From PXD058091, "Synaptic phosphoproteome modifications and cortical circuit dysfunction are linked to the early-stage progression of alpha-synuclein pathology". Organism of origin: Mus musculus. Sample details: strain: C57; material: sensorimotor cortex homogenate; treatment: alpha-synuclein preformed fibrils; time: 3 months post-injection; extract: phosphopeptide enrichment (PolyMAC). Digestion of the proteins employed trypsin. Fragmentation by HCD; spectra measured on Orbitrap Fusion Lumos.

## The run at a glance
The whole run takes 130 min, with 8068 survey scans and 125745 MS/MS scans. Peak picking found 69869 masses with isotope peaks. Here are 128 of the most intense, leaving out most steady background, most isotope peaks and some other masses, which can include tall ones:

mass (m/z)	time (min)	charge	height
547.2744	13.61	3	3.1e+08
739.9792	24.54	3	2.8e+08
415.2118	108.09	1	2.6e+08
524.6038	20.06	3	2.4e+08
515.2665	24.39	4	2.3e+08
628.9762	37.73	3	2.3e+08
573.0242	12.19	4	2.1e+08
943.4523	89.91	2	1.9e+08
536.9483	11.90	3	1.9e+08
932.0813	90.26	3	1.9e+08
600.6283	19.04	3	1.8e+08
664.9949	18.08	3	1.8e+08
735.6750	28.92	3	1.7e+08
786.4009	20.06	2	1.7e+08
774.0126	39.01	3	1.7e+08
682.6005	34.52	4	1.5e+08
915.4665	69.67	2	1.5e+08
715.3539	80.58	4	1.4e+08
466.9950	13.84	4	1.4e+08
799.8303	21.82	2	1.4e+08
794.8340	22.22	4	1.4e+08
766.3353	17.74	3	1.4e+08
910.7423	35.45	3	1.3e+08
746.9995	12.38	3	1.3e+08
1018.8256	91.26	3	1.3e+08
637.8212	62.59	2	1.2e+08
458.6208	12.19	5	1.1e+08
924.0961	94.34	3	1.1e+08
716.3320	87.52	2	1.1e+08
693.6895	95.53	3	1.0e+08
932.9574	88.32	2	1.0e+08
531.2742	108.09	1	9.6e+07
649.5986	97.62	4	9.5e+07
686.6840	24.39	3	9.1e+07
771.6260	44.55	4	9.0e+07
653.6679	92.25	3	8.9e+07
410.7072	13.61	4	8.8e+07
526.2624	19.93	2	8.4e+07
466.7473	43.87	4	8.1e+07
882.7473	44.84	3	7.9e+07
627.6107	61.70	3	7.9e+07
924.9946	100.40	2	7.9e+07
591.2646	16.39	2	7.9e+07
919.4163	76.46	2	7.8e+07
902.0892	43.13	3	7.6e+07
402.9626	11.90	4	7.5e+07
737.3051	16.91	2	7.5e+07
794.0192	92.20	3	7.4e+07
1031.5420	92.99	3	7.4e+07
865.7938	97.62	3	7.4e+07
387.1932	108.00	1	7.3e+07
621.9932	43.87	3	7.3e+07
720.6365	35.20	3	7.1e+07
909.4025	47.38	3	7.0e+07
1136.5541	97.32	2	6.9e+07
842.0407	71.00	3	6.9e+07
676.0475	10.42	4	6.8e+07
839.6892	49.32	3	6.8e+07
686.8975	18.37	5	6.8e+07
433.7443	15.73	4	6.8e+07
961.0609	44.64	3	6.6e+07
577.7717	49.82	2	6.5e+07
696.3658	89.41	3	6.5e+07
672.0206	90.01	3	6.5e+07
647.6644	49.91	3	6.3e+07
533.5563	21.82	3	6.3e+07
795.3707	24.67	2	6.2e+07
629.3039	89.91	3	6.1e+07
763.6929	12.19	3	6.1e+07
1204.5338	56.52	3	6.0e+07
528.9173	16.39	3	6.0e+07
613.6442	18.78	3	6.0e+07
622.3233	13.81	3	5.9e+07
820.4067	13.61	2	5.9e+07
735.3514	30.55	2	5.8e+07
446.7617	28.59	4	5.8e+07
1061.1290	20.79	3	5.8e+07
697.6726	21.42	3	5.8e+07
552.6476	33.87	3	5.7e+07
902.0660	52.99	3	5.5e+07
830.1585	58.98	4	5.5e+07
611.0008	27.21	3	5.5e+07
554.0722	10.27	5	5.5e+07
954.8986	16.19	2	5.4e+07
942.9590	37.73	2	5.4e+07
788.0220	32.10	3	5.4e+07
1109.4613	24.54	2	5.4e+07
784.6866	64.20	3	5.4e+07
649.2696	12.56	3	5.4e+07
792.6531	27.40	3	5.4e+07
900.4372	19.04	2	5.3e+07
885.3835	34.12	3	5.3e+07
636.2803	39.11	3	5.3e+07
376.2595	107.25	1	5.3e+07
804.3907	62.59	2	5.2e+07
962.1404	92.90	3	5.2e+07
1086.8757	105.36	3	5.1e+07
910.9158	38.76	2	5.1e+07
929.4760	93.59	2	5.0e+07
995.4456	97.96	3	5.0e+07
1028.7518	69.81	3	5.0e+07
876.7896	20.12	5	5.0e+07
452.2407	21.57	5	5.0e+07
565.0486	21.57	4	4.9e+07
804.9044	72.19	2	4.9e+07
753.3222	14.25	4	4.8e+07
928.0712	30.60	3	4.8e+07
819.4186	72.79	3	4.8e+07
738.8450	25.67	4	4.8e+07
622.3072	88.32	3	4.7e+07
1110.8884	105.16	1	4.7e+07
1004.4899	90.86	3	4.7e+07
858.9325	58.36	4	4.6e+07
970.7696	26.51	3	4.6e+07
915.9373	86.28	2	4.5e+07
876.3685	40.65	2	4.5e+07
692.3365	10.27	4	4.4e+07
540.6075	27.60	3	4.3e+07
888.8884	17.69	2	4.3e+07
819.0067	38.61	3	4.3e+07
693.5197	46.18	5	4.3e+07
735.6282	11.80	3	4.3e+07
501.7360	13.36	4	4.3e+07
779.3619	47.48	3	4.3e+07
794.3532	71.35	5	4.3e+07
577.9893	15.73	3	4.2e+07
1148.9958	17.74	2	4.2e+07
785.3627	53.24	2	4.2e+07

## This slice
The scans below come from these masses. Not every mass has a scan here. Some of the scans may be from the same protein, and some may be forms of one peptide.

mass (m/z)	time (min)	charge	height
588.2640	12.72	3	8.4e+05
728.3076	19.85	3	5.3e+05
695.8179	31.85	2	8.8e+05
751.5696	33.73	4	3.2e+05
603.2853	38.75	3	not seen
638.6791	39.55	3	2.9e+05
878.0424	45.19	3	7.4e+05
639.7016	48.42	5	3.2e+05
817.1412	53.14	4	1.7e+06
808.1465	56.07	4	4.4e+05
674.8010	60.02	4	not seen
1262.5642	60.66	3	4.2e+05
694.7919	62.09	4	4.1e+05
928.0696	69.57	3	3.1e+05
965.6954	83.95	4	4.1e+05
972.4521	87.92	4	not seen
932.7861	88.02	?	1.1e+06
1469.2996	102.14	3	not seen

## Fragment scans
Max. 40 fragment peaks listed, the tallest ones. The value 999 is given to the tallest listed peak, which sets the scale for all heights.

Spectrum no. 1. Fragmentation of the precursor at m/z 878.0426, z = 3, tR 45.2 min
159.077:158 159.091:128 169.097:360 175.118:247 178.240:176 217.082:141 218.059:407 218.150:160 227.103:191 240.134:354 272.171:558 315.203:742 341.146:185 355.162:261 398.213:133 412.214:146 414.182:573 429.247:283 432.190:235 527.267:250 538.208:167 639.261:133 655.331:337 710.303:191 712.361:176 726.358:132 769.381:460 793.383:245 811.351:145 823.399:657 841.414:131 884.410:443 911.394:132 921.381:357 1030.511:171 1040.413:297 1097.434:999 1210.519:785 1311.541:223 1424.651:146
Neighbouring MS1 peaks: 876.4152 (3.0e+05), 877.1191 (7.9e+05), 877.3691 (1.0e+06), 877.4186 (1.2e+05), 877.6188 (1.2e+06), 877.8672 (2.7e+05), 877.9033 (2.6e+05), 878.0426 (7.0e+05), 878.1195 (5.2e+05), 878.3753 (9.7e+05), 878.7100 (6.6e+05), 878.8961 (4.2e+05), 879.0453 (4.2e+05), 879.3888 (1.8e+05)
Candidate: SALPAADSPGNLEDS[Phospho]DQDGGPENPAK (confidence 80%) / SALPAADS[Phospho]PGNLEDSDQDGGPENPAK (confidence 10%)
Too few site-determining ions to place the modification firmly.
Peaks accounted for (best match):
mz,ion
159.077,b2
218.150,y2
240.134,int. PAA
315.203,y3
341.146,int. PEN
355.162,int. PAAD
412.214,y4-NH3
429.247,y4
712.361,y7
769.381,y8
884.410,y9
911.394,y18-H3PO4++
1311.541,y13-H3PO4

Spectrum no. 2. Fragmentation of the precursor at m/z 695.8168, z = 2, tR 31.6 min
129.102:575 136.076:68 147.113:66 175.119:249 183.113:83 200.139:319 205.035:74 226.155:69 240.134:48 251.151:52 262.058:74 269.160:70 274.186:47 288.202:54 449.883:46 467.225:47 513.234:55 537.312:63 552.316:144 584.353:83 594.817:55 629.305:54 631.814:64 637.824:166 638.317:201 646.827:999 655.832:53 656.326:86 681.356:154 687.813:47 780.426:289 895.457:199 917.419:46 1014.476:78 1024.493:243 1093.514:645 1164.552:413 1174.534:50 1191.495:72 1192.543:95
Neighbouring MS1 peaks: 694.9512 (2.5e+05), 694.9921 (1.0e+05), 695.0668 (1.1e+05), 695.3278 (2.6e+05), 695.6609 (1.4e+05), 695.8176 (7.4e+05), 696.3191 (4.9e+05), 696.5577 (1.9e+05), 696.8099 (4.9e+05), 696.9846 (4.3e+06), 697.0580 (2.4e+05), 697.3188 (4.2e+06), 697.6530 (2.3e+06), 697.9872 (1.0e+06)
Candidate: KAS[Phospho]EDVEYTLR (confidence 99%)
Peaks accounted for:
mz,ion
136.076,imm(Y)
175.119,y1
183.113,b2-NH3
200.139,b2
269.160,b3-H3PO4
288.202,y2
513.234,b5-H3PO4
552.316,y4
646.827,p-H3PO4++
681.356,y5
780.426,y6
895.457,y7
1024.493,y8
1093.514,y9-H3PO4
1164.552,y10-H3PO4
1191.495,y9

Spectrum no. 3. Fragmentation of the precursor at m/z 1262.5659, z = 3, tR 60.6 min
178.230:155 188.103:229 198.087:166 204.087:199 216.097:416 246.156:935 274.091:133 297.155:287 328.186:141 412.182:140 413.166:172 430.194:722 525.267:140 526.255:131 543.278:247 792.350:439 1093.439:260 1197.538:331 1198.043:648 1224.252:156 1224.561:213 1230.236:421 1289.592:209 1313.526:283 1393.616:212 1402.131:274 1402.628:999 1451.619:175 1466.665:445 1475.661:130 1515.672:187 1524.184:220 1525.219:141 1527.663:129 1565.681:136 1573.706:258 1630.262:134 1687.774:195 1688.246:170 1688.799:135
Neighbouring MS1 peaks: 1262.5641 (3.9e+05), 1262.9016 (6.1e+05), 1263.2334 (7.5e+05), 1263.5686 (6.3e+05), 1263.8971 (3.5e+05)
Candidate: NTVDIVDKPENS[Phospho]PQRNELETLGYGEDTESNDAR (confidence 90%)
Peaks accounted for:
mz,ion
188.103,a2
198.087,b2-H2O
216.097,b2
246.156,y2
297.155,b3-H2O
328.186,int. VDI
412.182,b4-H2O
413.166,b4-NH3
430.194,b4
525.267,b5-H2O
526.255,b5-NH3
543.278,b5
792.350,y7
1093.439,y10
1197.538,y21++
1198.043,y21++ 13C
1313.526,y12
1402.131,y25-H3PO4++
1527.663,y14

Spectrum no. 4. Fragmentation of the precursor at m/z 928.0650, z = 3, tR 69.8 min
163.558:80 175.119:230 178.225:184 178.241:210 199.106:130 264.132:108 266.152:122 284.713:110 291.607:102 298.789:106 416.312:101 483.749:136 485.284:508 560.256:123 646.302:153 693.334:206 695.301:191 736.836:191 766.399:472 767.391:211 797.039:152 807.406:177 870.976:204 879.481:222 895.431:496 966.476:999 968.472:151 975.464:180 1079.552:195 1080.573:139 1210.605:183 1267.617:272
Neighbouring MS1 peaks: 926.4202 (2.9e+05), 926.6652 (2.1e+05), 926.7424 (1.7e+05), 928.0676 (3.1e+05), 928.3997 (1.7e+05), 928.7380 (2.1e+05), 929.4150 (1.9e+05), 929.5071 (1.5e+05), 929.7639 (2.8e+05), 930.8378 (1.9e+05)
Candidate: TPS[Phospho]ELHNDNFS[Phospho]LSTIAEGSHPNVR (confidence 30%) / TPS[Phospho]ELHNDNFSLS[Phospho]TIAEGSHPNVR (confidence 20%) / TPSELHNDNFS[Phospho]LS[Phospho]TIAEGSHPNVR (confidence 15%) / T[Phospho]PSELHNDNFS[Phospho]LSTIAEGSHPNVR (confidence 5%) / something unlisted (confidence 30%)
Too few site-determining ions to place the modification firmly.
Peaks accounted for (best match):
mz,ion
175.119,y1
199.106,b2
483.749,y9++
485.284,y4
766.399,y7
895.431,y8
966.476,y9
1079.552,y10
1267.617,y12

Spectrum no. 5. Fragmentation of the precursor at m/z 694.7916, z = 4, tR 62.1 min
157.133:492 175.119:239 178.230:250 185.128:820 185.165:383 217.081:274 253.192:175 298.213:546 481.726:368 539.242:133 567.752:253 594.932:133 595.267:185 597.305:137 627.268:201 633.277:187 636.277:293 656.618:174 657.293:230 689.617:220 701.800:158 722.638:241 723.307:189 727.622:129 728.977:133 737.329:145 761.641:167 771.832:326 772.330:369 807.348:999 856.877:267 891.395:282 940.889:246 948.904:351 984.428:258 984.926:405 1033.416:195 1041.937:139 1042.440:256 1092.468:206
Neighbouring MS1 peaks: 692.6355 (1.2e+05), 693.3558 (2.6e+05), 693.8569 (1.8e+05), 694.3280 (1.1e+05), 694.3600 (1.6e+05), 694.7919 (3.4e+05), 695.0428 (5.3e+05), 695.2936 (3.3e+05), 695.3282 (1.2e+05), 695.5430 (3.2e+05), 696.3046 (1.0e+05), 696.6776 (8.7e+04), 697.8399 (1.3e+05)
Candidate: LALVTDADS[Phospho]VAS[Phospho]AMHGDSHDRYER (confidence 90%) / LALVT[Phospho]DADSVAS[Phospho]AMHGDSHDRYER (confidence 5%)
Too few site-determining ions to place the modification firmly.
Peaks accounted for (best match):
mz,ion
157.133,a2
175.119,y1
185.128,b2
217.081,int. TD
298.213,b3
481.726,y7++
539.242,y8++
567.752,y9++
627.268,y10-H2O++
636.277,y10++
701.800,y11++
737.329,y12++
771.832,y13-H3PO4++
772.330,y13-H3PO4++ 13C
807.348,y14-H3PO4++
856.877,y15-H3PO4++
1033.416,y18-H3PO4++

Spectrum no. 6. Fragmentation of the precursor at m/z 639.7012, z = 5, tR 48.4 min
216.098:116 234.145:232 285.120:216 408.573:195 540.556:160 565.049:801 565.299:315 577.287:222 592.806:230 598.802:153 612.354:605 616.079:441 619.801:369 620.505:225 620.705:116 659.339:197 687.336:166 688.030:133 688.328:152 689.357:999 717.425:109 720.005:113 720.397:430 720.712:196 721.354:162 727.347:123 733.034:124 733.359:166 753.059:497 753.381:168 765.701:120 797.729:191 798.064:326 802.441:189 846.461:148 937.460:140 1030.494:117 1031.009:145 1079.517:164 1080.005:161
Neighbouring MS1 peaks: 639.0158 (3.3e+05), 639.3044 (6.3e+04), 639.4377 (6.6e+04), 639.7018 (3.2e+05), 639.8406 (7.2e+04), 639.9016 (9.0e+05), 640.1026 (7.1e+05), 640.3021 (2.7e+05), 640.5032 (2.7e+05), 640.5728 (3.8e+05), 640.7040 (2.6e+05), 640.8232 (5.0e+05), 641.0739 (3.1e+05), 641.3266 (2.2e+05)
Candidate: TNS[Phospho]IGHNPPHWGAERPFYNHLGGNQVSK (confidence 85%) / something unlisted (confidence 15%)
Peaks accounted for:
mz,ion
216.098,b2
234.145,y2
285.120,b3-H3PO4
687.336,y18+++
689.357,y7
733.034,y19+++
797.729,y21+++
798.064,y21+++ 13C
802.441,y8
937.460,y17++

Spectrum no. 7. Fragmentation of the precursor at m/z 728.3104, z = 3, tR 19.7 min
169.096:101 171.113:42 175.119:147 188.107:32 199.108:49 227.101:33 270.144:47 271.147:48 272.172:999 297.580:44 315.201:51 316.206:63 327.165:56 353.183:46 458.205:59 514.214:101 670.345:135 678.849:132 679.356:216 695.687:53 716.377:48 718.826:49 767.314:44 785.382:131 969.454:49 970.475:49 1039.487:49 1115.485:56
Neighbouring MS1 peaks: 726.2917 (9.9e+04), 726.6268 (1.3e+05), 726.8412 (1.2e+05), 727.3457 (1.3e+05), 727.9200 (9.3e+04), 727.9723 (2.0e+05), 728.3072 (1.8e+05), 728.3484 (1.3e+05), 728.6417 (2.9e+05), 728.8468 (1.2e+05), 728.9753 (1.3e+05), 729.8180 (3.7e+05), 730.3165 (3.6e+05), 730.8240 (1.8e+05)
Candidate: MPTQSDEEKS[Phospho]PSPTAEDPR picked at isotope +1 (confidence 60%) / MPTQSDEEKSPS[Phospho]PTAEDPR picked at isotope +1 (confidence 15%) / MPTQS[Phospho]DEEKSPSPTAEDPR picked at isotope +1 (confidence 5%) / something unlisted (confidence 20%)
Too few site-determining ions to place the modification firmly.
Peaks accounted for (best match):
mz,ion
171.113,int. PT-CO
175.119,y1
199.108,int. PT
270.144,int. PTA
272.172,y2
327.165,int. PTQ
458.205,b4
514.214,int. PTAED
785.382,y7
969.454,y9

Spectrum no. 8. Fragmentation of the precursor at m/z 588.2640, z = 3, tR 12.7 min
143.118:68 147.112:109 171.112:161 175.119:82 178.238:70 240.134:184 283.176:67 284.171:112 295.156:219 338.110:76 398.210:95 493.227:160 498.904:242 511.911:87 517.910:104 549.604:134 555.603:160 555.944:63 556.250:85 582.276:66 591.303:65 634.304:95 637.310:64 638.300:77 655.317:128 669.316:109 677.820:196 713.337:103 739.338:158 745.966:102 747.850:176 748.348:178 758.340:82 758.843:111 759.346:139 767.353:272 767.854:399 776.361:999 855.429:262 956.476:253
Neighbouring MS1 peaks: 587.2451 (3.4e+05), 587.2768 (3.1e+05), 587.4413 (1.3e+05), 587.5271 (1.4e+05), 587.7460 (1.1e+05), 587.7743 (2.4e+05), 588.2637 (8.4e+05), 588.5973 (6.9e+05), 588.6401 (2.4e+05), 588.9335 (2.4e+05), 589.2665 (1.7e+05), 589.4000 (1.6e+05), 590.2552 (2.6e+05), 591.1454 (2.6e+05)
Candidate: LGS[Phospho]ASSSHTSIQENHK (confidence 99%)
Peaks accounted for:
mz,ion
143.118,a2
147.112,y1
171.112,b2
240.134,b3-H3PO4
284.171,y2
338.110,b3
398.210,y3
555.603,p-H3PO4+++
582.276,y10-NH3++
634.304,y11++
637.310,y5-H2O
655.317,y5
677.820,y12++
713.337,y13++
747.850,y14-H3PO4++
748.348,y14-H3PO4++ 13C
776.361,y15-H3PO4++
855.429,y7
956.476,y8

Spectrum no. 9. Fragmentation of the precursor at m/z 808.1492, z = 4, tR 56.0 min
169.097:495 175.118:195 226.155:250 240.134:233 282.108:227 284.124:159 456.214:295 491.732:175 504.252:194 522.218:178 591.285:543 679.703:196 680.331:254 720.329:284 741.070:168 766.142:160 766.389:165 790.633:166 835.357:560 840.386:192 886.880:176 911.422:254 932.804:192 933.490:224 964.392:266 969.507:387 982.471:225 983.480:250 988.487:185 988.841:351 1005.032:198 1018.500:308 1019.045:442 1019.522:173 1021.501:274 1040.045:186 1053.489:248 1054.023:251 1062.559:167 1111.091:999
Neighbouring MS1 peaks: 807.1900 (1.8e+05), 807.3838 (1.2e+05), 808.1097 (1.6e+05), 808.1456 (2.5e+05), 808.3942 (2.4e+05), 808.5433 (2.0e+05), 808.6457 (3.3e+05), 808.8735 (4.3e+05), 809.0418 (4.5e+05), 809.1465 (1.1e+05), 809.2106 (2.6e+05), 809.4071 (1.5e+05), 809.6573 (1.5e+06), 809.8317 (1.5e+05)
Candidate: APPAGGSGSSAAAAAAAGGTEVRPRS[Phospho]VELGLEER (confidence 40%) / APPAGGSGSSAAAAAAAGGT[Phospho]EVRPRSVELGLEER (confidence 20%) / something unlisted (confidence 40%)
Too few site-determining ions to place the modification firmly.
Peaks accounted for (best match):
mz,ion
169.097,b2
175.118,y1
840.386,b11
911.422,b12
933.490,y17-H3PO4++
982.471,b13
983.480,b13 13C
1040.045,y20-H3PO4++
1053.489,b14
1111.091,y22-H3PO4++

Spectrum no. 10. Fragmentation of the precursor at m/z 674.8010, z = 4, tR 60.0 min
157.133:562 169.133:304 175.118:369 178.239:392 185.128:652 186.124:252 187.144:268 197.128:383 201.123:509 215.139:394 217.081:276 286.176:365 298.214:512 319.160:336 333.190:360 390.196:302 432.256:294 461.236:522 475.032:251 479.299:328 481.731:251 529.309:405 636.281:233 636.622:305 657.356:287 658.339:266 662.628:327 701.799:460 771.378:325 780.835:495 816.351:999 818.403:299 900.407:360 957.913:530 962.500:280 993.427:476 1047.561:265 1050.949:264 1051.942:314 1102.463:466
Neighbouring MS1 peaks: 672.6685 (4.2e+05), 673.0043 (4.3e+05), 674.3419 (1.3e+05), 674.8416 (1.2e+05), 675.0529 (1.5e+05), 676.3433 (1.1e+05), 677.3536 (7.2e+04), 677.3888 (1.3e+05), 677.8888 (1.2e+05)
Compared with scan 5, the neutral mass is about 79.96 Da lighter. Recurring here: scan 5's b2, b3, y1, y7++, y10++ and y11++.
Candidate: LALVTDADS[Phospho]VASAMHGDSHDRYER (confidence 99%)
Peaks accounted for:
mz,ion
157.133,a2
175.118,y1
185.128,b2
201.123,int. VT
217.081,int. TD
298.214,b3
481.731,y7++
636.281,y10++
701.799,y11++
780.835,y13++
816.351,y14++
900.407,y16-H3PO4++
957.913,y17-H3PO4++
993.427,y18-H3PO4++
1050.949,y19-H3PO4++

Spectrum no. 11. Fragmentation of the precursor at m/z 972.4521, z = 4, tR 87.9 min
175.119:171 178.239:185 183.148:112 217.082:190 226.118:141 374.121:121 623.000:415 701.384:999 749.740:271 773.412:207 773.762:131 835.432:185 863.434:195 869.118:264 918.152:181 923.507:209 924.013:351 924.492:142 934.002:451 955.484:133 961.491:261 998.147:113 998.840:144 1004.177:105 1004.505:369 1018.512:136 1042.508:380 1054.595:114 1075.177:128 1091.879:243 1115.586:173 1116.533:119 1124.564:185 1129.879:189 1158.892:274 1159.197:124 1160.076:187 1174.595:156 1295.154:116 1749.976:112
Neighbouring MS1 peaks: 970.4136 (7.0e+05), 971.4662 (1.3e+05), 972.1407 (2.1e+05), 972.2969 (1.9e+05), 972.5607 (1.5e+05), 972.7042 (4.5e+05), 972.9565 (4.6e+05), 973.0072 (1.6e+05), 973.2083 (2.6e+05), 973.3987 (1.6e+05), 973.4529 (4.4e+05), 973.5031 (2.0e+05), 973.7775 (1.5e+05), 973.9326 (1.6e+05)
Candidate: TDVSNFDEEFTGEAPTLS[Phospho]PPRDARPLTAAEQAAFR (confidence 45%) / TDVSNFDEEFTGEAPT[Phospho]LSPPRDARPLTAAEQAAFR (confidence 10%) / something unlisted (confidence 45%)
Too few site-determining ions to place the modification firmly.
Peaks accounted for (best match):
mz,ion
175.119,y1
217.082,b2
374.121,int. DEE
623.000,y17+++
701.384,y13++
863.434,y8
934.002,y17++
1075.177,y29+++
1124.564,y20++

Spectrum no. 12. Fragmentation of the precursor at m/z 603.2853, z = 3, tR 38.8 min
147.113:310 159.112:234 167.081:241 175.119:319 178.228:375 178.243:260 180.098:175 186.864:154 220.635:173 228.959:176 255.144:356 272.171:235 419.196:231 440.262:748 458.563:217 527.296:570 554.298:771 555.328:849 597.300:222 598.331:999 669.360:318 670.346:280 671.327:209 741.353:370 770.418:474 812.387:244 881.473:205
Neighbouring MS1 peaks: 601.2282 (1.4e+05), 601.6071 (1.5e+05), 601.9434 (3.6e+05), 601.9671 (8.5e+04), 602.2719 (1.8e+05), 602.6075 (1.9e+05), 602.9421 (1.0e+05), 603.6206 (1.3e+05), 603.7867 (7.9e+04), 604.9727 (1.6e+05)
Candidate: SVS[Phospho]PPGYAAQTAASPAPR (confidence 55%) / S[Phospho]VSPPGYAAQTAASPAPR (confidence 45%)
Too few site-determining ions to place the modification firmly.
Peaks accounted for (best match):
mz,ion
159.112,a2
175.119,y1
220.635,y4++
255.144,y2-NH3
272.171,y2
440.262,y4
527.296,y5
598.331,y6
669.360,y7
670.346,y14-H2O++
741.353,b8-H3PO4
770.418,y8
812.387,b9-H3PO4

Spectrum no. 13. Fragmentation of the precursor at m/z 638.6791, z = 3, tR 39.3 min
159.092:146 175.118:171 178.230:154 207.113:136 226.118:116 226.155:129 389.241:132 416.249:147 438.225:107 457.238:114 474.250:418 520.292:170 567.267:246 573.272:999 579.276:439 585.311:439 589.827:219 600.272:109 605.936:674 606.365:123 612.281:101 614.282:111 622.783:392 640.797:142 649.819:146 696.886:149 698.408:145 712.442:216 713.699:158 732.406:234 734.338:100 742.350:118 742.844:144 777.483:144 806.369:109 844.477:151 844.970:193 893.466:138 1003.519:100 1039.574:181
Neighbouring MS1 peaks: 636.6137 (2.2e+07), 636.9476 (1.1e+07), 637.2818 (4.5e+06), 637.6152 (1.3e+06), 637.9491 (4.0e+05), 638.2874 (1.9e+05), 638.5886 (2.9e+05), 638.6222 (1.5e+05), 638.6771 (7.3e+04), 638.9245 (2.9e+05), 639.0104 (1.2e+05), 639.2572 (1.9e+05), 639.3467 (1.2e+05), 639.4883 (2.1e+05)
Candidate: KPNVIRS[Phospho]PPSLQTPATK (confidence 90%)
Peaks accounted for:
mz,ion
226.155,b2
389.241,b7-H3PO4++
416.249,y4
438.225,b7++
520.292,y10++
844.477,y16-H3PO4++
893.466,y16++
1039.574,y10

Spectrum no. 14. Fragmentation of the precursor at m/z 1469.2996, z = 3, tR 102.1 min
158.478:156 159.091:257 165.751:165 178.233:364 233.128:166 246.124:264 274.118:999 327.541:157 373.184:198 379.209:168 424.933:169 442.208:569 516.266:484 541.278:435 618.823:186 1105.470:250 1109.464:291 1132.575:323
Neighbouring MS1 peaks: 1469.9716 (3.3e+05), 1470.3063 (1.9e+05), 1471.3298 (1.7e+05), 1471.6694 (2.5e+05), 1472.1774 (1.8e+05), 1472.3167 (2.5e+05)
Candidate: SWVSVVAFDPYTTSVEES[Phospho]DPMEFSGSDEDFQDLLHFGR (confidence 15%) / SWVSVVAFDPYTTS[Phospho]VEESDPMEFSGSDEDFQDLLHFGR (confidence 10%) / SWVSVVAFDPYTTSVEESDPMEFSGS[Phospho]DEDFQDLLHFGR (confidence 10%) / SWVSVVAFDPYTTSVEESDPMEFS[Phospho]GSDEDFQDLLHFGR (confidence 5%) / something unlisted (confidence 60%)
Too few site-determining ions to place the modification firmly.
Peaks accounted for (best match):
mz,ion
159.091,imm(W)
246.124,a2
274.118,b2
373.184,b3
379.209,y3
442.208,b4-H2O
516.266,y4
541.278,b5-H2O
1105.470,y19-NH3++
1132.575,y9

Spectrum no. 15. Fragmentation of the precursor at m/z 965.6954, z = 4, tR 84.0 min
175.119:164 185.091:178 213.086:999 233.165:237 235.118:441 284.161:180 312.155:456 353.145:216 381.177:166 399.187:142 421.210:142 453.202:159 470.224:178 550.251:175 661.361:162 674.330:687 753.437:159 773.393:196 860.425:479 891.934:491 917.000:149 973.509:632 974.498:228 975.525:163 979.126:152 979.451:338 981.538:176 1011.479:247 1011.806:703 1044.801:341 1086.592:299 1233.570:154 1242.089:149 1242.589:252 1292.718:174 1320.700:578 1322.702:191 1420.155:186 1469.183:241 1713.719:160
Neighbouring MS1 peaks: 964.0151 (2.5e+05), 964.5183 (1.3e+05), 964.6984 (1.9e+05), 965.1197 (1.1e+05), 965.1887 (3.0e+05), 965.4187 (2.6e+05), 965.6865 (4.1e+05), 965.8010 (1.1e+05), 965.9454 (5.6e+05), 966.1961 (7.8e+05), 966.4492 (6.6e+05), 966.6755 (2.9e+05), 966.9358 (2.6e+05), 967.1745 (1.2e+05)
Candidate: FLPDVSAPPPEEPHSDS[Phospho]EGAGSGAQPHLLSVPELC[Carbamidomethyl]R (confidence 30%) / FLPDVSAPPPEEPHS[Phospho]DSEGAGSGAQPHLLSVPELC[Carbamidomethyl]R (confidence 25%) / FLPDVSAPPPEEPHSDSEGAGS[Phospho]GAQPHLLSVPELC[Carbamidomethyl]R (confidence 20%) / FLPDVS[Phospho]APPPEEPHSDSEGAGSGAQPHLLSVPELC[Carbamidomethyl]R (confidence 15%)
Too few site-determining ions to place the modification firmly.
Peaks accounted for (best match):
mz,ion
175.119,y1
233.165,a2
284.161,int. SVP
312.155,int. PDV
399.187,int. PDVS
470.224,int. PDVSA
550.251,int. PPPEE
674.330,y5
773.393,y6
860.425,y7
973.509,y8
1086.592,y9
1242.089,y24-H3PO4++
1242.589,y24-H3PO4++ 13C
1320.700,y11

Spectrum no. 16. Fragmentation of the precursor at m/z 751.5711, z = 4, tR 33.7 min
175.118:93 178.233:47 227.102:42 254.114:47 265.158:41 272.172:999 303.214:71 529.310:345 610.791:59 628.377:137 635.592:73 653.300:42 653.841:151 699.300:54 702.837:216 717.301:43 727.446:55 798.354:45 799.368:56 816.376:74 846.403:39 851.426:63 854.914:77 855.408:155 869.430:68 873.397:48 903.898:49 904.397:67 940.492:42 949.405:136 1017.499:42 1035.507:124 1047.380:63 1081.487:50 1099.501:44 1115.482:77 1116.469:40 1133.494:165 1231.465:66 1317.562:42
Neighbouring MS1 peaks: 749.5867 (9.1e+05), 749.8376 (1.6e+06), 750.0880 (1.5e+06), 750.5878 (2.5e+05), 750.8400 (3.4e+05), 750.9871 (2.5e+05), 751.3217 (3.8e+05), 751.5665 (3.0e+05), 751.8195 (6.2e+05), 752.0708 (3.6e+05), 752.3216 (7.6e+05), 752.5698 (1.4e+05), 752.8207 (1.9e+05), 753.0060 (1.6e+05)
Candidate: EN[Deamidated]GKS[Phospho]EAVGPEPGS[Phospho]SGEETSDAVVPEKR (confidence 70%) / something unlisted (confidence 30%)
Peaks accounted for:
mz,ion
175.118,y1
265.158,y4++
303.214,y2
529.310,y4
628.377,y5
699.300,b7-H3PO4
727.446,y6
903.898,y17-H2O++
904.397,y17-NH3++
1081.487,b11-H3PO4

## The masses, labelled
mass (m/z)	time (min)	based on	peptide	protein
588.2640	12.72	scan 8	LGS[Phospho]ASSSHTSIQENHK	Camk4
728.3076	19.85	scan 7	MPTQSDEEKS[Phospho]PSPTAEDPR picked at isotope +1 (site uncertain)	Mta3
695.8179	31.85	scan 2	KAS[Phospho]EDVEYTLR	Slc2a13
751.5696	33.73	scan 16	EN[Deamidated]GKS[Phospho]EAVGPEPGS[Phospho]SGEETSDAVVPEKR (uncertain)	Fam13c, if the peptide is right
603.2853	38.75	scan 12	SVS[Phospho]PPGYAAQTAASPAPR (site uncertain)	Adcy5
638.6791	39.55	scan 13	KPNVIRS[Phospho]PPSLQTPATK	Mta3
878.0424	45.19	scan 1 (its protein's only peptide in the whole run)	SALPAADSPGNLEDS[Phospho]DQDGGPENPAK (site uncertain)	Pnma8a (rests on one peptide)
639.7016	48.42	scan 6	TNS[Phospho]IGHNPPHWGAERPFYNHLGGNQVSK	Adcy5
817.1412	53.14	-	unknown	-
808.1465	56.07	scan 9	APPAGGSGSSAAAAAAAGGTEVRPRS[Phospho]VELGLEER (only a guess)	Adcy5, if the peptide is right
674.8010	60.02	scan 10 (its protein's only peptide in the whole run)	LALVTDADS[Phospho]VASAMHGDSHDRYER	Tmem63b (rests on one peptide)
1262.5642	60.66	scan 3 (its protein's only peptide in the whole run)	NTVDIVDKPENS[Phospho]PQRNELETLGYGEDTESNDAR	Phf3 (rests on one peptide)
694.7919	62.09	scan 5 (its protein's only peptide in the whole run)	LALVTDADS[Phospho]VAS[Phospho]AMHGDSHDRYER (site uncertain)	Tmem63b (rests on one peptide)
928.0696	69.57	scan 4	TPS[Phospho]ELHNDNFS[Phospho]LSTIAEGSHPNVR (only a guess)	Cspg5, if the peptide is right
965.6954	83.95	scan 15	FLPDVSAPPPEEPHSDS[Phospho]EGAGSGAQPHLLSVPELC[Carbamidomethyl]R (site uncertain)	Retreg2
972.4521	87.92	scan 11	TDVSNFDEEFTGEAPTLS[Phospho]PPRDARPLTAAEQAAFR (only a guess)	Pkn1, if the peptide is right
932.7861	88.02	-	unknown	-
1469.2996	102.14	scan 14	SWVSVVAFDPYTTSVEES[Phospho]DPMEFSGSDEDFQDLLHFGR (only a guess)	Wdr20, if the peptide is right

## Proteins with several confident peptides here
- Scans 6 and 12: 2 peptides of Adenylate cyclase type 5 (Adcy5, P84309). These scans cover residues 6-23 and 665-692 of its 1262 residues. Scan 9 may belong here too.
- Scans 7 and 13: 2 peptides of Metastasis-associated protein MTA3 (Mta3, Q924K8). These scans cover residues 416-434 and 541-557 of its 591 residues.